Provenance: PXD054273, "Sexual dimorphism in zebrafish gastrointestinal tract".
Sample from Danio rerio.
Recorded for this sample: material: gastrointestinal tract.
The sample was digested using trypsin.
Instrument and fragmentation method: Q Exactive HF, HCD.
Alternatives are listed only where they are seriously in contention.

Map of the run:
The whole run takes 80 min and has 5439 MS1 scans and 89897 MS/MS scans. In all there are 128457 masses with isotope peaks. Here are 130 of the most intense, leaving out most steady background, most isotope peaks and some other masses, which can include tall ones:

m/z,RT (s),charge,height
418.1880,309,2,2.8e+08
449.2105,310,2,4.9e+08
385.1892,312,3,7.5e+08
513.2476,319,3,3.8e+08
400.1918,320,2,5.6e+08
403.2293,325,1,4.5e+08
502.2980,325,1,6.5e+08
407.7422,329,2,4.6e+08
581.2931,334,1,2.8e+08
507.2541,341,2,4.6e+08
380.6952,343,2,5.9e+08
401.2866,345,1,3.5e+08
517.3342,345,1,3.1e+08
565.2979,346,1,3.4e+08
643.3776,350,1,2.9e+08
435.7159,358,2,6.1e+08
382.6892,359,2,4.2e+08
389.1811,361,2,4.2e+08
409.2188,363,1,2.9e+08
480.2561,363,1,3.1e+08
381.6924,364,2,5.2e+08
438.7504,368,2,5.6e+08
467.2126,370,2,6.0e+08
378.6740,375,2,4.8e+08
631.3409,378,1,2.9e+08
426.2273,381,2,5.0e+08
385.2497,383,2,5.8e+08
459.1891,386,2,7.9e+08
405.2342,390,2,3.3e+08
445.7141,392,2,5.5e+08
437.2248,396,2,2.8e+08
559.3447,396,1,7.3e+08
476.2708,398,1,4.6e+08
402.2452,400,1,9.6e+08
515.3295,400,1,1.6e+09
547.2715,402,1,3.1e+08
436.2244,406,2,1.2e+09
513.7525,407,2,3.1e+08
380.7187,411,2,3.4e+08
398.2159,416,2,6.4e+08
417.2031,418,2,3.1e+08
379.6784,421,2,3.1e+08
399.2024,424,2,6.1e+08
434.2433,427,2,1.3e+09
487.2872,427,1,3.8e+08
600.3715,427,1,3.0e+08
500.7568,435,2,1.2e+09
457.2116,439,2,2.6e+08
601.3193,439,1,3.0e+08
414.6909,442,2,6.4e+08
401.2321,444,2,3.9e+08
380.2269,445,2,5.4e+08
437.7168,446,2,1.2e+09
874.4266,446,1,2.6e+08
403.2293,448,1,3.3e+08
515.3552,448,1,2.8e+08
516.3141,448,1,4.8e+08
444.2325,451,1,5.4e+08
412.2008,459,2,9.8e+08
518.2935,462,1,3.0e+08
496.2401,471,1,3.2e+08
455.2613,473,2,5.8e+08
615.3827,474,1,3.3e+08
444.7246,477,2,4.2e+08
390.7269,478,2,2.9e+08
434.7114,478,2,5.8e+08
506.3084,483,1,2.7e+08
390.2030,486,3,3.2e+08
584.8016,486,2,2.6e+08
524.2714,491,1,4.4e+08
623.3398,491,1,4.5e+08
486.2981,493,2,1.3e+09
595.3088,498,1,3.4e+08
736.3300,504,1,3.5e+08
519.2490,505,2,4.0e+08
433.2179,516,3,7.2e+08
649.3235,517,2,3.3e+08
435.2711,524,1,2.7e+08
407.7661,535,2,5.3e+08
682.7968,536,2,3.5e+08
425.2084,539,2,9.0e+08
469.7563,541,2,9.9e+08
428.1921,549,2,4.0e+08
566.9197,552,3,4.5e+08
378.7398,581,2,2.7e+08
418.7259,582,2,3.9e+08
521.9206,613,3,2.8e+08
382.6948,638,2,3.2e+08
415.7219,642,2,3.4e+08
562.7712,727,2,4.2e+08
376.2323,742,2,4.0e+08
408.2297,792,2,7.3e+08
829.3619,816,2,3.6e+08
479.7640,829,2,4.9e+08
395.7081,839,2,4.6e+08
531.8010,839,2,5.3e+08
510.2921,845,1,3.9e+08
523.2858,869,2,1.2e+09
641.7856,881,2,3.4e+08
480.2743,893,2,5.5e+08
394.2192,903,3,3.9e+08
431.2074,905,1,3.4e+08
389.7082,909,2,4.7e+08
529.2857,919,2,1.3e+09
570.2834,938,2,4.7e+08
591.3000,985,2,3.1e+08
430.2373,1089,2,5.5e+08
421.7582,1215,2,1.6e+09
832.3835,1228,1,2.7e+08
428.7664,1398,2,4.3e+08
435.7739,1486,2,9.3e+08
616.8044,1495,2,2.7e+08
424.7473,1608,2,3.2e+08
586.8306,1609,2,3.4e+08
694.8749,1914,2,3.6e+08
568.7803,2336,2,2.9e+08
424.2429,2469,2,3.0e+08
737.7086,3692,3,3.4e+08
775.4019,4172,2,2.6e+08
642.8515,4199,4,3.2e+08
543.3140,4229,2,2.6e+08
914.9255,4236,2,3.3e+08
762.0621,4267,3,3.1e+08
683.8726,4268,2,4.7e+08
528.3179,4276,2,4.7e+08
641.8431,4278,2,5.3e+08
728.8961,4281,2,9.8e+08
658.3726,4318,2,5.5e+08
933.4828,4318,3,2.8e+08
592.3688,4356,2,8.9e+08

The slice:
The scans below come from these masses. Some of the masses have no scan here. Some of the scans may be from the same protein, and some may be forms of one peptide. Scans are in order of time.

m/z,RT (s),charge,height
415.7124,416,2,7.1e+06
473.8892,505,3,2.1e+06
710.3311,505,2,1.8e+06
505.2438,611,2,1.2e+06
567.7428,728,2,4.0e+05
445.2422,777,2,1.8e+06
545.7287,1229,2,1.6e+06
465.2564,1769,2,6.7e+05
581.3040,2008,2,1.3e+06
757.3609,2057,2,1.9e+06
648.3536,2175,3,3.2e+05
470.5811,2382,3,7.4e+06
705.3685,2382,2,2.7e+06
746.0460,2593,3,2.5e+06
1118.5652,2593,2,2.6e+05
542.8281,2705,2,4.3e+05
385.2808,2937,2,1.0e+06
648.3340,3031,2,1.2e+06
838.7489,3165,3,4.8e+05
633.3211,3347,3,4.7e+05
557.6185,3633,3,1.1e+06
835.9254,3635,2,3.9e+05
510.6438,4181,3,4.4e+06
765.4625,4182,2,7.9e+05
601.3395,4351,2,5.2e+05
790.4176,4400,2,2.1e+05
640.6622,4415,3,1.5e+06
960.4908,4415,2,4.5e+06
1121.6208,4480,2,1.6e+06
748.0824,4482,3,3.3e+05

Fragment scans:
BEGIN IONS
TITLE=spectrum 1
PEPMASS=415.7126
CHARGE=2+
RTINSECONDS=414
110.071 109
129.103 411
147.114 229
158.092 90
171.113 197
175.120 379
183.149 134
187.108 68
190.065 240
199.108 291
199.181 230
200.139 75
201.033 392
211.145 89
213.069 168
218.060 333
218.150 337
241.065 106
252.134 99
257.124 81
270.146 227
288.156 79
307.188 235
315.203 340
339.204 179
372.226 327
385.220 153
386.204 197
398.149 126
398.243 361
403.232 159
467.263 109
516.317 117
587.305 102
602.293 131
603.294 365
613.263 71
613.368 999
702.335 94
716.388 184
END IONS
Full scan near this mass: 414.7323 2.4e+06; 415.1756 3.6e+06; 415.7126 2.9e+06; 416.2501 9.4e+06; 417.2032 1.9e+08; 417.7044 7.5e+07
Fragment assignments: 147.114 -> y1, 403.232 -> y3, 516.317 -> y4, 613.368 -> y5, 307.188 -> y5++, 218.060 -> b2, 129.103 -> y1-H2O, 385.220 -> y3-H2O, 386.204 -> y3-NH3, 190.065 -> a2, 339.204 -> int PIQ, 467.263 -> int PIQQ
Hits: {"GC(cam)PIQQK": "more likely than not, 75%", "none of these": "less likely, 25%"}
Source protein: Receptor protein-tyrosine kinase (erbb2, Q5EBY4), if the peptide is right

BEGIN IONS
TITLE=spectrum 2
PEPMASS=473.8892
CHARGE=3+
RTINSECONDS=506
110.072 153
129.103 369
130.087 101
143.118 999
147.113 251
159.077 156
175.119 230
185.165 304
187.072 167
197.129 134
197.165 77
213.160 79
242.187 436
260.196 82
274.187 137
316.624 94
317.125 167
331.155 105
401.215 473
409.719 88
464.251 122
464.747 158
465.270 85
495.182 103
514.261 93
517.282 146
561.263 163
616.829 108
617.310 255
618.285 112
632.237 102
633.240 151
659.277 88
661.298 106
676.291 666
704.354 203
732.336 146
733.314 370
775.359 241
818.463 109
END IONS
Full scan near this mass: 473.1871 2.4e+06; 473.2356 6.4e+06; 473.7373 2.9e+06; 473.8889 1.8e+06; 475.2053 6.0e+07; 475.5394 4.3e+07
Fragment assignments: 175.119 -> y1, 401.215 -> y3, 514.261 -> b4, 661.298 -> b5, 331.155 -> b5++, 732.336 -> b6
Hits: {"IRDEM(ox)AATDPER": "highly likely, 90%"}
Source protein: Calcium-transporting ATPase (si:dkey-28b4.8, F1Q7N8)

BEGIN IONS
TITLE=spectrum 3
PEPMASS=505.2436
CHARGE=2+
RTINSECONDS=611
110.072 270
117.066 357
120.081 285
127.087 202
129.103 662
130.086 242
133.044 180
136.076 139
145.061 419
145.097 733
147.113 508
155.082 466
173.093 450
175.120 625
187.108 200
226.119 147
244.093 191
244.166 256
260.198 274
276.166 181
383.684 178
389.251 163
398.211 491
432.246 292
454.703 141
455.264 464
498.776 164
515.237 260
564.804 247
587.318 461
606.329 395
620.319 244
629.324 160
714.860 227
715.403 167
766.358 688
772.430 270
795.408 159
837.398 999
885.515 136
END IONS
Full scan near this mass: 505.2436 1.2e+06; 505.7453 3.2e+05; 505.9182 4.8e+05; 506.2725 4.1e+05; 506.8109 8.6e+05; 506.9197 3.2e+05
Fragment assignments: 147.113 -> y1, 260.198 -> y2, 606.329 -> y5, 766.358 -> y6, 383.684 -> y6++, 837.398 -> y7, 173.093 -> b2, 129.103 -> y1-H2O, 130.086 -> y1-NH3, 155.082 -> b2-H2O, 226.119 -> b3-H2O, 145.097 -> a2, 133.044 -> imm(C(cam))
Hits: {"ATAC(cam)C(cam)SVIK": "almost certain, 99%"}
Source protein: Calcium-transporting ATPase (si:dkey-28b4.8, F1Q7N8)

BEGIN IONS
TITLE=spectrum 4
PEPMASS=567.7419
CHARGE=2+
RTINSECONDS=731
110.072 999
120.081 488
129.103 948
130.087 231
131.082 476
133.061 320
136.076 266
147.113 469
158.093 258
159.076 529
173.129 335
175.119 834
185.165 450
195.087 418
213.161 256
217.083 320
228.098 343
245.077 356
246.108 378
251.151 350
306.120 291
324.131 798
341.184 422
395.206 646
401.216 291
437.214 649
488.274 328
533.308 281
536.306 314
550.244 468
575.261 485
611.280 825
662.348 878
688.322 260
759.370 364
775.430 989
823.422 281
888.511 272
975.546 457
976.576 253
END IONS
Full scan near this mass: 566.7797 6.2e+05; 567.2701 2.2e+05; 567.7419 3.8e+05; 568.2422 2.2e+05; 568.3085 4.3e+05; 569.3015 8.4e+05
Fragment assignments: 175.119 -> y1, 401.216 -> y3, 688.322 -> y6, 759.370 -> y7, 245.077 -> b2, 158.093 -> y1-NH3, 217.083 -> a2
Hits: {"DEMAATDPER": "highly likely, 85%", "none of these": "less likely, 15%"}
Source protein: Calcium-transporting ATPase (si:dkey-28b4.8, F1Q7N8)

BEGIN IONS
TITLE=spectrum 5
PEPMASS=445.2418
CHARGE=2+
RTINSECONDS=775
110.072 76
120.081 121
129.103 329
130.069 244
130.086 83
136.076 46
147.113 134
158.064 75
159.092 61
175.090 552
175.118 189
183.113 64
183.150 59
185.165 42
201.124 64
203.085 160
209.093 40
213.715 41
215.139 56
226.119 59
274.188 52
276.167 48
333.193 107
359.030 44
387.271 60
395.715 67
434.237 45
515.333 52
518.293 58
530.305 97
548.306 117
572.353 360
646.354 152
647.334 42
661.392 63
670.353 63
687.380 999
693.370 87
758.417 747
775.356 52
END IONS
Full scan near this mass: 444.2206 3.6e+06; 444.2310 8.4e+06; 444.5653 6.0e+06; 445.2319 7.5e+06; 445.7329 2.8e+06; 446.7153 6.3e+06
Fragment assignments: 147.113 -> y1, 333.193 -> y2, 646.354 -> y5, 129.103 -> y1-H2O, 130.086 -> y1-NH3, 226.119 -> b2-H2O, 159.092 -> imm(W)
Hits: {"DKDVVWK": "highly likely, 90%"}
Source protein: Titin isoform X1 (ttn.1, A0AC58GHJ4)

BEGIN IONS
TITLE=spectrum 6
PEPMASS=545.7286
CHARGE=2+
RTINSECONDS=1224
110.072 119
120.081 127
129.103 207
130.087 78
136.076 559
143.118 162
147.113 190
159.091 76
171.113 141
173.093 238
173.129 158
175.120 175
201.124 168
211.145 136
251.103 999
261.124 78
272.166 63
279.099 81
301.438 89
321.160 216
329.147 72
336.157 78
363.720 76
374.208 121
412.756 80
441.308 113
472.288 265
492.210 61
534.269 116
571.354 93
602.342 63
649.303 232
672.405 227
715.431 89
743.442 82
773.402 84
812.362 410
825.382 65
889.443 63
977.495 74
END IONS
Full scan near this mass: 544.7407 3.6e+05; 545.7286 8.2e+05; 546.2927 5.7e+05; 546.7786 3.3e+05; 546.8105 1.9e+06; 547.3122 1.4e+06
Fragment assignments: none made
Hits: not identified

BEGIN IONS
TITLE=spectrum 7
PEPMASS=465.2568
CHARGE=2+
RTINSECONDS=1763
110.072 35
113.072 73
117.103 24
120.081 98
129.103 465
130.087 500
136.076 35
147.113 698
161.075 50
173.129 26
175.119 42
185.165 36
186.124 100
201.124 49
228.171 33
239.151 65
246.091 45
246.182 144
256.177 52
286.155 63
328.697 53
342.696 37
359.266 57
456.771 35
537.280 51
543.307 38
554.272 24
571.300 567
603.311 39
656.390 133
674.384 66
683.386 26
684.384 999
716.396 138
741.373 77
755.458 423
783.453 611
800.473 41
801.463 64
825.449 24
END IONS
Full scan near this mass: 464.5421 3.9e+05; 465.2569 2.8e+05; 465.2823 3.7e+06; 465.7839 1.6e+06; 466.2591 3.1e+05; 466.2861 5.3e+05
Fragment assignments: 175.119 -> y1, 603.311 -> y5, 716.396 -> y6, 186.124 -> a2
Hits: {"NVLEEVAR": "about even, 50%", "none of these": "about even, 50%"}
Source protein: Free fatty acid receptor 3-like (si:ch73-90p23.1, A0A8M6YVB4), if the peptide is right

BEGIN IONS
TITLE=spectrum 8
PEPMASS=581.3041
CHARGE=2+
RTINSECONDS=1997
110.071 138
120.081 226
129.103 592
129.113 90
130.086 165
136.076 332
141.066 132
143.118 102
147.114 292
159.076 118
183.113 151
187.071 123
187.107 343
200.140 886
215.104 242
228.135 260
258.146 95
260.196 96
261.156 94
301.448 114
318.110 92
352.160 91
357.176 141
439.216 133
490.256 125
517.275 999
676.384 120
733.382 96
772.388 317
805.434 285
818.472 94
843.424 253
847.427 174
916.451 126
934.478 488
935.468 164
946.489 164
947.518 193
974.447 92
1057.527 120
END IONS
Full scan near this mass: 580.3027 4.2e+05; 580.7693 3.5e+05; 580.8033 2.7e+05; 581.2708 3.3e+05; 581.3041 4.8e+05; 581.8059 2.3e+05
Fragment assignments: 147.114 -> y1, 260.196 -> y2, 676.384 -> y6, 805.434 -> y7, 934.478 -> y8, 228.135 -> b2, 357.176 -> b3, 129.103 -> y1-H2O, 130.086 -> y1-NH3, 200.140 -> a2
Hits: {"NLEEETSVLK": "almost certain, 99%"}
Source protein: Titin isoform X1 (ttn.1, A0AC58GHJ4)

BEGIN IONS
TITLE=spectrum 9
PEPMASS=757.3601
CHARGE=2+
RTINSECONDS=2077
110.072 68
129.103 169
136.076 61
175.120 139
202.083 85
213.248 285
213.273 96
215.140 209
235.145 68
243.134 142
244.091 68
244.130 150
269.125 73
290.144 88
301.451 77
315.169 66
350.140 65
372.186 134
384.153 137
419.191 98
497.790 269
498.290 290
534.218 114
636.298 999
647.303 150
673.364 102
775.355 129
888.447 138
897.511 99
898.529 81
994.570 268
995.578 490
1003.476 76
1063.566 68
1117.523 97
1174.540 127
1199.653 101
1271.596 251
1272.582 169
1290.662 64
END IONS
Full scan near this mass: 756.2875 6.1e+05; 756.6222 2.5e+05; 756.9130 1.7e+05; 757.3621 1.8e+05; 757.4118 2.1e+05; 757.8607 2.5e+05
Fragment assignments: 175.120 -> y1, 290.144 -> y2, 419.191 -> y3, 534.218 -> y4, 647.303 -> y5, 775.355 -> y6, 888.447 -> y7, 1003.476 -> y8, 1117.523 -> y9, 1174.540 -> y10, 1271.596 -> y11, 636.298 -> y11++, 243.134 -> b2, 215.140 -> a2, 269.125 -> int PGN, 384.153 -> int PGND
Hits: {"IEPGNDLQLDEDR": "almost certain, 99%"}
Source protein: Calcium-transporting ATPase (si:dkey-28b4.8, F1Q7N8)

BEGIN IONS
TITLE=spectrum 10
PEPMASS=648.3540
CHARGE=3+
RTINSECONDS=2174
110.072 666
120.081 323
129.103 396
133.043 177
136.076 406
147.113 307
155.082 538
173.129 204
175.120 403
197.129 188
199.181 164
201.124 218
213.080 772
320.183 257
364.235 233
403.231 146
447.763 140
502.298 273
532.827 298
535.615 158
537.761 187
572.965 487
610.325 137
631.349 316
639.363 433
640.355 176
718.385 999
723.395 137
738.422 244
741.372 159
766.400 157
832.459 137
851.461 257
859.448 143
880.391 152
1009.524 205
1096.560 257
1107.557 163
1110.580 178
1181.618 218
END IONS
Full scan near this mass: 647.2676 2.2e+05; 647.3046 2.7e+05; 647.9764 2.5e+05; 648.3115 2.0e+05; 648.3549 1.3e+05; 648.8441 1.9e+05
Fragment assignments: 175.120 -> y1, 403.231 -> y3, 502.298 -> y4, 639.363 -> y5, 320.183 -> y5++, 738.422 -> y6, 447.763 -> y8++, 1009.524 -> y9, 1110.580 -> y10, 1181.618 -> y11, 572.965 -> y16+++, 364.235 -> b3, 199.181 -> a2, 110.072 -> imm(H)
Hits: {"IIHGNQVATN(deam)GVVHVIDR": "highly likely, 90%"}
Source protein: Periostin (postnb, A0A0R4IS83)

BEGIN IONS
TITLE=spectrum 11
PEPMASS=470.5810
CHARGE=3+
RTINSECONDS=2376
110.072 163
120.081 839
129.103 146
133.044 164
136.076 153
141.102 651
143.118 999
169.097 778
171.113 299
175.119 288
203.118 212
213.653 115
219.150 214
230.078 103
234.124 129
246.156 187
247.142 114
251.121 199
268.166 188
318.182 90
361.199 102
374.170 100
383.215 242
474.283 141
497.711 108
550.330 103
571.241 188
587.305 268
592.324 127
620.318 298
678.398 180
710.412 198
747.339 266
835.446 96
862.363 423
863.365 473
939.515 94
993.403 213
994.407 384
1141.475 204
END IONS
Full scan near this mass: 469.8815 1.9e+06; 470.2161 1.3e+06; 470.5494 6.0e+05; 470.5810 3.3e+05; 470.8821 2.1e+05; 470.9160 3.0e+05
Fragment assignments: 175.119 -> y1, 361.199 -> y2, 474.283 -> y3, 710.412 -> y5, 939.515 -> y7, 620.318 -> y11++, 171.113 -> b2, 143.118 -> a2, 230.078 -> int GGD, 110.072 -> imm(H)
Hits: {"GIGGDATQHVLWR": "almost certain, 99%"}
Source protein: Platelet-activating factor acetylhydrolase IB subunit alpha1 (pafah1b3, Q7ZTU4)

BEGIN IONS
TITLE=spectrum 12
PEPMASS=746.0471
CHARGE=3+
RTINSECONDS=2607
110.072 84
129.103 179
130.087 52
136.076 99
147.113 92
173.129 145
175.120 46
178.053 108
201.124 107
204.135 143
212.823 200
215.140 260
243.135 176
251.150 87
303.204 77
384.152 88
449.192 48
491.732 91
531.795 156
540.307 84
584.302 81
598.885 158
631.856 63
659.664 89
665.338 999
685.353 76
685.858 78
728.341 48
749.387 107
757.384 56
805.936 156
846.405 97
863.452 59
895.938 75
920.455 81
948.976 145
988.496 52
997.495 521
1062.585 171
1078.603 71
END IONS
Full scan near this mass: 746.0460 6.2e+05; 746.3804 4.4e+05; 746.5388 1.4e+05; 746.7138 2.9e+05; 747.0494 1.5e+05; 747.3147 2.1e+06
Fragment assignments: 147.113 -> y1, 204.135 -> y2, 303.204 -> y3, 685.353 -> y14++, 749.387 -> y15++, 805.936 -> y16++, 863.452 -> y17++, 920.455 -> y18++, 948.976 -> y19++, 997.495 -> y20++, 665.338 -> y20+++, 243.135 -> b2, 129.103 -> y1-H2O, 130.087 -> y1-NH3, 988.496 -> y20-H2O++, 215.140 -> a2, 384.152 -> int PGND, 685.858 -> y14++ 13C
Hits: {"IEPGNDLQLDEDRGPAGGVVGK": "highly likely, 90%"}
Source protein: Calcium-transporting ATPase (si:dkey-28b4.8, F1Q7N8)

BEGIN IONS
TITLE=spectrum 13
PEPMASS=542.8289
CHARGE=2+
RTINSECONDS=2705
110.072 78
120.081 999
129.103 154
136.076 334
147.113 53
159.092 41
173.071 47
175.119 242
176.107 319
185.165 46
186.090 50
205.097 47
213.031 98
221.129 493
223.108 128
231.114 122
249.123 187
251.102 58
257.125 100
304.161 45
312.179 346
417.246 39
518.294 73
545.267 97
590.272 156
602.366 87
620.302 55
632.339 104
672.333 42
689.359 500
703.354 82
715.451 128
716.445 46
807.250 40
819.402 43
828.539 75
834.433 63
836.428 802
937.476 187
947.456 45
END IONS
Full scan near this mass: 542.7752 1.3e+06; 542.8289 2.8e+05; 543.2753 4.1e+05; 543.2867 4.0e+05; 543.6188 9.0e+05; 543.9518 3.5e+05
Fragment assignments: 175.119 -> y1, 602.366 -> y5, 715.451 -> y6, 828.539 -> y7, 257.125 -> b3
Hits: {"AGQIINLVTR": "highly likely, 90%"}
Source protein: Titin isoform X1 (ttn.1, A0AC58GHJ4)

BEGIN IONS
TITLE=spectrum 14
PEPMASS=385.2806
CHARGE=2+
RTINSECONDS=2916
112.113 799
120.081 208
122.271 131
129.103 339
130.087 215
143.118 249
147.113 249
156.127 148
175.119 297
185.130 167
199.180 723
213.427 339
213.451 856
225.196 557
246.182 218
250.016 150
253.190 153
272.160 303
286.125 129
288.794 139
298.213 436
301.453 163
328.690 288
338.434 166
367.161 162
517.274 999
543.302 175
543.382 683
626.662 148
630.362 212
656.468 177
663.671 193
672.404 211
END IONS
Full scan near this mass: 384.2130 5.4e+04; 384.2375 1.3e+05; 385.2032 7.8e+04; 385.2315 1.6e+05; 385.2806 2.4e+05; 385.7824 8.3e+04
Fragment assignments: none made
Hits: unassigned

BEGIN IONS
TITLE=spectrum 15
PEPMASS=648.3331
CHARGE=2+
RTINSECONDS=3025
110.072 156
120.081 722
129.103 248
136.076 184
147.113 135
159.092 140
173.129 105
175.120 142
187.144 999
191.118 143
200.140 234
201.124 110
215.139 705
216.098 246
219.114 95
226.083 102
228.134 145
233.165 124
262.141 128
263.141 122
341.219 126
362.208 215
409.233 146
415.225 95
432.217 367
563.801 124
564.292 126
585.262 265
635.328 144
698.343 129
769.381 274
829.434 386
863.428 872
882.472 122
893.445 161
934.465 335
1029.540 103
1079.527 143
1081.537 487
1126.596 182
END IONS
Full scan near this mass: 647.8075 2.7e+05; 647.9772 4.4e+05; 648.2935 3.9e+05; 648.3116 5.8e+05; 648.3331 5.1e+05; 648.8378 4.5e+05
Fragment assignments: 147.113 -> y1, 262.141 -> y2, 863.428 -> y8, 432.217 -> y8++, 934.465 -> y9, 1081.537 -> y10, 215.139 -> b2, 362.208 -> b3, 129.103 -> y1-H2O, 187.144 -> a2, 191.118 -> int FA-CO, 216.098 -> int TN, 219.114 -> int FA, 120.081 -> imm(F)
Hits: {"TLFAPTNAAFDK": "more likely than not, 75%", "none of these": "less likely, 25%"}
Source protein: Periostin (postnb, A0A0R4IS83), if the peptide is right

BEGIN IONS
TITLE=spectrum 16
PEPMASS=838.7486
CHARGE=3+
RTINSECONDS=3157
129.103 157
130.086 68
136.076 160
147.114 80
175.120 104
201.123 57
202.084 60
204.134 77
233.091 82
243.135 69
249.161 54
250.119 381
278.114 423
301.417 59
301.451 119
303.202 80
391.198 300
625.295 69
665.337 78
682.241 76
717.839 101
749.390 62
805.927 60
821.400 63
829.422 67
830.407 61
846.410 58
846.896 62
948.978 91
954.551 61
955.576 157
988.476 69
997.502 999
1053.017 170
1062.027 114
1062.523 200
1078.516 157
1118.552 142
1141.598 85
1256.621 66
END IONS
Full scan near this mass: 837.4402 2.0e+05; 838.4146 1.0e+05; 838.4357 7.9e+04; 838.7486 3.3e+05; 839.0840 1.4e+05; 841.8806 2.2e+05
Fragment assignments: 147.114 -> y1, 204.134 -> y2, 303.202 -> y3, 1141.598 -> y12, 1256.621 -> y13, 749.390 -> y15++, 805.927 -> y16++, 948.978 -> y19++, 997.502 -> y20++, 1062.027 -> y21++, 1118.552 -> y22++, 278.114 -> b2, 391.198 -> b3, 129.103 -> y1-H2O, 130.086 -> y1-NH3, 1053.017 -> y21-H2O++, 250.119 -> a2, 243.135 -> int IE, 625.295 -> int PGNDLQ, 136.076 -> imm(Y), 1062.523 -> y21++ 13C
Hits: {"NYIEPGNDLQLDEDRGPAGGVVGK via the M+1 peak": "highly likely, 90%"}
Source protein: Calcium-transporting ATPase (si:dkey-28b4.8, F1Q7N8)

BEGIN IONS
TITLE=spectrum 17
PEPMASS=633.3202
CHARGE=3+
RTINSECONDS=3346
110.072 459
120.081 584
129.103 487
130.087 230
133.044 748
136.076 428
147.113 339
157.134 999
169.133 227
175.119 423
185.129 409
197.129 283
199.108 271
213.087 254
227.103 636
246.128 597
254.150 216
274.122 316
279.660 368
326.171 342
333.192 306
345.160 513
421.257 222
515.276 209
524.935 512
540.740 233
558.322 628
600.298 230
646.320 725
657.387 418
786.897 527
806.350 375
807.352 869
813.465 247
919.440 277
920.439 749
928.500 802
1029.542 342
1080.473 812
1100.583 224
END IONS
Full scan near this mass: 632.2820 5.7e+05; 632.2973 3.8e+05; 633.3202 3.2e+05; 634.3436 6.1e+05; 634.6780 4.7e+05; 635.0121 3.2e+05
Fragment assignments: 175.119 -> y1, 421.257 -> y3, 558.322 -> y4, 279.660 -> y4++, 657.387 -> y5, 813.465 -> y7, 928.500 -> y8, 1029.542 -> y9, 515.276 -> y9++, 1100.583 -> y10, 786.897 -> y14++, 524.935 -> y14+++, 600.298 -> y16+++, 197.129 -> b2, 326.171 -> b3, 169.133 -> a2, 110.072 -> imm(H), 120.081 -> imm(F)
Hits: {"VPEPDIM(ox)ATN(deam)GVVHFVR": "highly likely, 90%", "VPEP(ox)DIMATN(deam)GVVHFVR": "less likely, 10%"}
Same sequence; the site is what is uncertain.
Source protein: Periostin (postnb, A0A0R4IS83)

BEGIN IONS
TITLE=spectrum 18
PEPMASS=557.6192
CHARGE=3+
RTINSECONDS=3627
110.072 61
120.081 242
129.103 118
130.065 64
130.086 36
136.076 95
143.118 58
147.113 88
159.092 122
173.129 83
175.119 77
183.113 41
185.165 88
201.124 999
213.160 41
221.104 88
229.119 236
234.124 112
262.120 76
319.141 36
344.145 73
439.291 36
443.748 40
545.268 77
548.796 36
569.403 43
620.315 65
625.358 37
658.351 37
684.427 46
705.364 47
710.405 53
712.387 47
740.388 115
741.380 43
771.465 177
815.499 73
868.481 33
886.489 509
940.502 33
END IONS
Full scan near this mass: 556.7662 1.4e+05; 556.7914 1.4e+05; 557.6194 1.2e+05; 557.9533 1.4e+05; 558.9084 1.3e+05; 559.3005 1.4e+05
Relative to scan 11, the neutral mass is about 261.11 Da heavier. The peaks in common include that scan's y1, y5 and y11++.
Fragment assignments: 175.119 -> y1, 710.405 -> y5, 620.315 -> y11++, 705.364 -> y13++, 262.120 -> b2, 319.141 -> b3, 234.124 -> a2, 110.072 -> imm(H), 120.081 -> imm(F), 159.092 -> imm(W)
Hits: {"NFGIGGDATQHVLWR": "more likely than not, 65%", "none of these": "less likely, 35%"}
Source protein: Platelet-activating factor acetylhydrolase IB subunit alpha1 (pafah1b3, Q7ZTU4), if the peptide is right

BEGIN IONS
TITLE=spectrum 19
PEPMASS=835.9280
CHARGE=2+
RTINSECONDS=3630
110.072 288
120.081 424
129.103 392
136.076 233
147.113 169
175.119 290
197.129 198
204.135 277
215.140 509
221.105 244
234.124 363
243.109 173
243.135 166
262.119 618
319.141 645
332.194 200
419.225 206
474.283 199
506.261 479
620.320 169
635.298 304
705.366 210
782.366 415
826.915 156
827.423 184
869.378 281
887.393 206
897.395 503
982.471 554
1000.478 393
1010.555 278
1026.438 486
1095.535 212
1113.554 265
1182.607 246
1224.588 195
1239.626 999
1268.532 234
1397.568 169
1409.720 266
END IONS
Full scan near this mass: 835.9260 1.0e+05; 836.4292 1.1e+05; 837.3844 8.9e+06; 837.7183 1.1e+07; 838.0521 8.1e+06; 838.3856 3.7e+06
Compared with scan 11, the neutral mass is about 261.12 Da heavier. Recurring here: scan 11's y1, y3 and y11++.
Fragment assignments: 175.119 -> y1, 474.283 -> y3, 1010.555 -> y8, 1182.607 -> y10, 1239.626 -> y11, 620.320 -> y11++, 1409.720 -> y13, 705.366 -> y13++, 262.119 -> b2, 319.141 -> b3, 234.124 -> a2, 826.915 -> precursor-H2O++, 110.072 -> imm(H), 120.081 -> imm(F), 827.423 -> precursor-H2O++ 13C
Hits: {"NFGIGGDATQHVLWR": "highly likely, 90%"}
Source protein: Platelet-activating factor acetylhydrolase IB subunit alpha1 (pafah1b3, Q7ZTU4)

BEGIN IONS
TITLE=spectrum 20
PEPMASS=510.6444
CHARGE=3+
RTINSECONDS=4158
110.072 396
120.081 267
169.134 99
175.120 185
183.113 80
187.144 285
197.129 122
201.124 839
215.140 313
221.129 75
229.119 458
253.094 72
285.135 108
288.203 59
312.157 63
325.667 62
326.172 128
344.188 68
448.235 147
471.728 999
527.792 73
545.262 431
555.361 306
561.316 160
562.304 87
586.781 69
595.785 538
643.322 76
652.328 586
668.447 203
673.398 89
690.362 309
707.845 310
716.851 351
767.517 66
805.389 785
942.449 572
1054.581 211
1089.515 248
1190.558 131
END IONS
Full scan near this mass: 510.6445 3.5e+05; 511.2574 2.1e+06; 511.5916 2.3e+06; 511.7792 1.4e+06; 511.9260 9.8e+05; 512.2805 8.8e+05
Fragment assignments: 175.120 -> y1, 555.361 -> y5, 668.447 -> y6, 767.517 -> y7, 325.667 -> b6++, 110.072 -> imm(H)
Hits: {"LPNSHTLVLGLLPR": "highly likely, 90%"}
Source protein: Platelet-activating factor acetylhydrolase IB subunit alpha1 (pafah1b3, Q7ZTU4)
Likely co-fragmented peptide: VEITFHDEIC(cam)LR (3+, m/z 511.26): 229.119 -> b2, 288.203 -> y2, 448.235 -> y3, 561.316 -> y4, 690.362 -> y5, 805.389 -> y6, 942.449 -> y7, 1089.515 -> y8, 1190.558 -> y9

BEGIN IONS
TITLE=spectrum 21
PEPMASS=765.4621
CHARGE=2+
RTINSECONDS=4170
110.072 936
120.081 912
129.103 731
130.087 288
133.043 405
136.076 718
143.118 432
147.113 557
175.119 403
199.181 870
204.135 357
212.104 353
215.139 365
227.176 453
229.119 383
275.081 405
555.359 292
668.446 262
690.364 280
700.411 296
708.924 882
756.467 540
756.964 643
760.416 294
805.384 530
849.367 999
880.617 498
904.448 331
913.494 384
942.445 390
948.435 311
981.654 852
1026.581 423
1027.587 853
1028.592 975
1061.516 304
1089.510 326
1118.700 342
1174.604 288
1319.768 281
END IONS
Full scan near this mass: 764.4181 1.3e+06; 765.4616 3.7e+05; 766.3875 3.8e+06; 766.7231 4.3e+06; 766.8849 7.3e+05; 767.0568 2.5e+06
Same neutral mass as scan 20, at another charge and at about the same time. Shared peaks include that scan's y1, y5 and y6.
Fragment assignments: 175.119 -> y1, 555.359 -> y5, 668.446 -> y6, 981.654 -> y9, 1118.700 -> y10, 1319.768 -> y12, 708.924 -> y13++, 700.411 -> y13-NH3++, 756.467 -> precursor-H2O++, 110.072 -> imm(H), 756.964 -> precursor-H2O++ 13C
Hits: {"LPNSHTLVLGLLPR": "almost certain, 99%"}
Source protein: Platelet-activating factor acetylhydrolase IB subunit alpha1 (pafah1b3, Q7ZTU4)

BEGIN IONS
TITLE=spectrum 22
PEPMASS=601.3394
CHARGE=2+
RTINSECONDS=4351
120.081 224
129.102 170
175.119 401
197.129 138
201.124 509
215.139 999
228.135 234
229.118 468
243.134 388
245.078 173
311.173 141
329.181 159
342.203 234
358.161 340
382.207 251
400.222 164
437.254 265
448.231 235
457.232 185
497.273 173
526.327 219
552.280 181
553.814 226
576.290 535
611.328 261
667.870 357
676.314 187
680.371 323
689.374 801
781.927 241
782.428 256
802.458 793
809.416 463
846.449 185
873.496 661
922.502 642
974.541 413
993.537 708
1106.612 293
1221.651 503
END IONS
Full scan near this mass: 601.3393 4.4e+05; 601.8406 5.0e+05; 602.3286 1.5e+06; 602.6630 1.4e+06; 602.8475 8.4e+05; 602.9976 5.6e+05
Fragment assignments: 175.119 -> y1, 448.231 -> y3, 576.290 -> y4, 689.374 -> y5, 802.458 -> y6, 873.496 -> y7, 437.254 -> y7++, 974.541 -> y8, 228.135 -> b3, 329.181 -> b4, 400.222 -> b5, 311.173 -> b4-H2O, 382.207 -> b5-H2O
Hits: {"GGLTALLQSWR": "almost certain, 99%"}
Source protein: Cullin-4A isoform X1 (cul4a, A0AC58HHT9)
Likely co-fragmented peptide: LEDLLDLALEKDYVR (3+, m/z 602.33): 243.134 -> b2, 358.161 -> b3, 552.280 -> y4, 680.371 -> y5, 809.416 -> y6, 922.502 -> y7, 993.537 -> y8, 1221.651 -> y10

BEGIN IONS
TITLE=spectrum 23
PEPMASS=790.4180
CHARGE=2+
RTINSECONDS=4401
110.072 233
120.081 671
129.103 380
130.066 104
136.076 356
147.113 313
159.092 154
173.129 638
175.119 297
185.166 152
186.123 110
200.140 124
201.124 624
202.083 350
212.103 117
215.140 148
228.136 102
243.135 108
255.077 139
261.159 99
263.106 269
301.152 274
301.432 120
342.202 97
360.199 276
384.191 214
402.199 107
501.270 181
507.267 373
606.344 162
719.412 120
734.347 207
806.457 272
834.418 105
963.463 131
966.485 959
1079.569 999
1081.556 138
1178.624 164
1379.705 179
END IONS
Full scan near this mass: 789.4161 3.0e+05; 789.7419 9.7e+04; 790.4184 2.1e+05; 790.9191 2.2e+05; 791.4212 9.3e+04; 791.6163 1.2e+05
Fragment assignments: 175.119 -> y1, 360.199 -> y3, 507.267 -> y4, 606.344 -> y5, 719.412 -> y6, 806.457 -> y7, 966.485 -> y8, 1079.569 -> y9, 1178.624 -> y10, 1379.705 -> y12, 201.124 -> b2, 402.199 -> b4, 501.270 -> b5, 384.191 -> b4-H2O, 173.129 -> a2, 202.083 -> int SN, 301.152 -> int VSN, 120.081 -> imm(F)
Hits: {"TVSNVIC(cam)SLVFGQR": "almost certain, 99%"}
Source protein: Cytochrome P450 2Y3 (cyp2y3, Q4VBR9)

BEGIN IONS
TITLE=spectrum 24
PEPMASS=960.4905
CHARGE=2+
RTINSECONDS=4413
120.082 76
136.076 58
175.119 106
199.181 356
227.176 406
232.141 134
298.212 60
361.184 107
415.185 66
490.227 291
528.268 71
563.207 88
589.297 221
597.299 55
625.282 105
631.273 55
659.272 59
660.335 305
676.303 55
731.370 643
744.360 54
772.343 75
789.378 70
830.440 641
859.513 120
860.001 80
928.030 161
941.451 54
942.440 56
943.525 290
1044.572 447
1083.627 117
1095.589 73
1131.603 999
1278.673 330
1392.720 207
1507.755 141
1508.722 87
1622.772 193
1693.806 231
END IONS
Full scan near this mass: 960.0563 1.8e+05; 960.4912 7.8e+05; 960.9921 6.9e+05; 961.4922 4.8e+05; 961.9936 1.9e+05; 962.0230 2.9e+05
Fragment assignments: 175.119 -> y1, 232.141 -> y2, 361.184 -> y3, 490.227 -> y4, 589.297 -> y5, 660.335 -> y6, 731.370 -> y7, 830.440 -> y8, 943.525 -> y9, 1044.572 -> y10, 1131.603 -> y11, 1278.673 -> y12, 1392.720 -> y13, 1507.755 -> y14, 1622.772 -> y15, 1693.806 -> y16, 227.176 -> b2, 298.212 -> b3, 528.268 -> b5, 789.378 -> b7, 625.282 -> b6-NH3, 199.181 -> a2, 415.185 -> int LADD, 120.082 -> imm(F)
Hits: {"ILADDNFSTIVAAVEEGR": "almost certain, 99%"}
Source protein: Calcium-transporting ATPase (si:dkey-28b4.8, F1Q7N8)

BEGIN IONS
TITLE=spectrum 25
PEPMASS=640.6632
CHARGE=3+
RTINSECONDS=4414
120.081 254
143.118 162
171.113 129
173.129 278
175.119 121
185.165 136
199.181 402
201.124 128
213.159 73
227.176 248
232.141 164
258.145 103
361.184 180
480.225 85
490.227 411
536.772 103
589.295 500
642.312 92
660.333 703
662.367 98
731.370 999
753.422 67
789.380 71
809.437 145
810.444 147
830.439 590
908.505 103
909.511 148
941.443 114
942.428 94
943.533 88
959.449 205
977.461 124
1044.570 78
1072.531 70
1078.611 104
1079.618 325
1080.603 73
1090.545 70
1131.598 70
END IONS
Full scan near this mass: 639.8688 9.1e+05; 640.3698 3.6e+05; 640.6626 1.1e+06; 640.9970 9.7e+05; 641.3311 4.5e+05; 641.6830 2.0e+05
Same neutral mass as scan 24, in a different charge state and at about the same time. Shared peaks include scan 24's y3, y4, y5, y6, y7, y8, y10 and y11.
Fragment assignments: 175.119 -> y1, 232.141 -> y2, 361.184 -> y3, 490.227 -> y4, 589.295 -> y5, 660.333 -> y6, 731.370 -> y7, 830.439 -> y8, 1044.570 -> y10, 1131.598 -> y11, 227.176 -> b2, 642.312 -> b6, 789.380 -> b7, 977.461 -> b9, 1090.545 -> b10, 959.449 -> b9-H2O, 1072.531 -> b10-H2O, 199.181 -> a2, 143.118 -> int VA-CO, 171.113 -> int VA, 185.165 -> int IV-CO, 213.159 -> int IV, 120.081 -> imm(F)
Hits: {"ILADDNFSTIVAAVEEGR": "almost certain, 99%"}
Source protein: Calcium-transporting ATPase (si:dkey-28b4.8, F1Q7N8)

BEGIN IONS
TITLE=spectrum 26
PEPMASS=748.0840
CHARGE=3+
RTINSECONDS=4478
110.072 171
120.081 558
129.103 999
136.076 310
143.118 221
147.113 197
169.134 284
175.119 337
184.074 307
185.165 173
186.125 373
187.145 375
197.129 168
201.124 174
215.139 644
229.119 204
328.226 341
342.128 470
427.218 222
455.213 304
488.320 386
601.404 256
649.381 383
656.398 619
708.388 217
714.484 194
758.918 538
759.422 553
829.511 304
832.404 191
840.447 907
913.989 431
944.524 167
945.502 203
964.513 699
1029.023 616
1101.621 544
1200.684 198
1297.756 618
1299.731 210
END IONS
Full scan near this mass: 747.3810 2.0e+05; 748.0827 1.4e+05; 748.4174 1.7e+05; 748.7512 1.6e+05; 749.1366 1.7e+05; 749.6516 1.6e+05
Fragment assignments: 175.119 -> y1, 488.320 -> y4, 601.404 -> y5, 714.484 -> y6, 829.511 -> y7, 1101.621 -> y10, 1200.684 -> y11, 1297.756 -> y12, 649.381 -> y12++, 215.139 -> b2, 328.226 -> b3, 832.404 -> b7, 945.502 -> b8, 197.129 -> b2-H2O, 187.145 -> a2, 342.128 -> int PED, 455.213 -> int PEDI, 136.076 -> imm(Y)
Hits: {"TLLYPEDIPVGSQDLLSLLR": "almost certain, 99%"}
Source protein: Periostin (postnb, A0A0R4IS83)

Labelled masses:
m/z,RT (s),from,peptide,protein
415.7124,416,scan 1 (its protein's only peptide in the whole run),GC(cam)PIQQK (uncertain),"erbb2, if the peptide is right (rests on one peptide)"
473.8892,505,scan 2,IRDEM(ox)AATDPER,si:dkey-28b4.8
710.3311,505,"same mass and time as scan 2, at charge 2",IRDEM(ox)AATDPER,si:dkey-28b4.8
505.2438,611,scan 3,ATAC(cam)C(cam)SVIK,si:dkey-28b4.8
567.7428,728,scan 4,DEMAATDPER,si:dkey-28b4.8
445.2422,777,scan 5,DKDVVWK,ttn.1
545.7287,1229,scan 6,unknown,-
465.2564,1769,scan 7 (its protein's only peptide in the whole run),NVLEEVAR (uncertain),"si:ch73-90p23.1, if the peptide is right (rests on one peptide)"
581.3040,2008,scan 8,NLEEETSVLK,ttn.1
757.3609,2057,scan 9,IEPGNDLQLDEDR,si:dkey-28b4.8
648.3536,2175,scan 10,IIHGNQVATN(deam)GVVHVIDR,postnb
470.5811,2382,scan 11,GIGGDATQHVLWR,pafah1b3
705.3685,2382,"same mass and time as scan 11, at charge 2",GIGGDATQHVLWR,pafah1b3
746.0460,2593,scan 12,IEPGNDLQLDEDRGPAGGVVGK,si:dkey-28b4.8
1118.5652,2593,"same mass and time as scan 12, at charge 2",IEPGNDLQLDEDRGPAGGVVGK,si:dkey-28b4.8
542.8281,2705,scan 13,AGQIINLVTR,ttn.1
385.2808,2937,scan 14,unknown,-
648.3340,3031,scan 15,TLFAPTNAAFDK (uncertain),"postnb, if the peptide is right"
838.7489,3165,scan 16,NYIEPGNDLQLDEDRGPAGGVVGK via the M+1 peak,si:dkey-28b4.8
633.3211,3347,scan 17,VPEPDIM(ox)ATN(deam)GVVHFVR (site uncertain),postnb
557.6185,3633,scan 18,NFGIGGDATQHVLWR (uncertain),"pafah1b3, if the peptide is right"
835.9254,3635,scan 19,NFGIGGDATQHVLWR,pafah1b3
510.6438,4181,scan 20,LPNSHTLVLGLLPR,pafah1b3
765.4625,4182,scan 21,LPNSHTLVLGLLPR,pafah1b3
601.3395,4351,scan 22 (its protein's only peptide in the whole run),GGLTALLQSWR,cul4a (rests on one peptide)
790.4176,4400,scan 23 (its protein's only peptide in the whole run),TVSNVIC(cam)SLVFGQR,cyp2y3 (rests on one peptide)
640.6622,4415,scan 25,ILADDNFSTIVAAVEEGR,si:dkey-28b4.8
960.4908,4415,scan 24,ILADDNFSTIVAAVEEGR,si:dkey-28b4.8
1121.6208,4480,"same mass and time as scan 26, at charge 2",TLLYPEDIPVGSQDLLSLLR,postnb
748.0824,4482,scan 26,TLLYPEDIPVGSQDLLSLLR,postnb

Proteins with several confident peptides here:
- Scans 2, 3, 4, 9, 12, 16, 24 and 25: 7 peptides of Calcium-transporting ATPase (si:dkey-28b4.8, F1Q7N8). These scans cover residues 235-246, 468-476, 741-758 and 997-1020 of its 1056 residues.
- Scans 5, 8 and 13: 3 peptides of Titin isoform X1 (ttn.1, A0AC58GHJ4). These scans cover residues 5494-5503, 5516-5522 and 12202-12211 of its 27553 residues.
- Scans 10, 17 and 26: 3 peptides of Periostin (postnb, A0A0R4IS83). These scans cover residues 211-228 and 609-645 of its 797 residues. Scan 15 may belong here too.
- Scans 11, 19, 20 and 21: 3 peptides of Platelet-activating factor acetylhydrolase IB subunit alpha1 (pafah1b3, Q7ZTU4). These scans cover residues 69-83 and 128-141 of its 221 residues. Scan 18 may belong here too.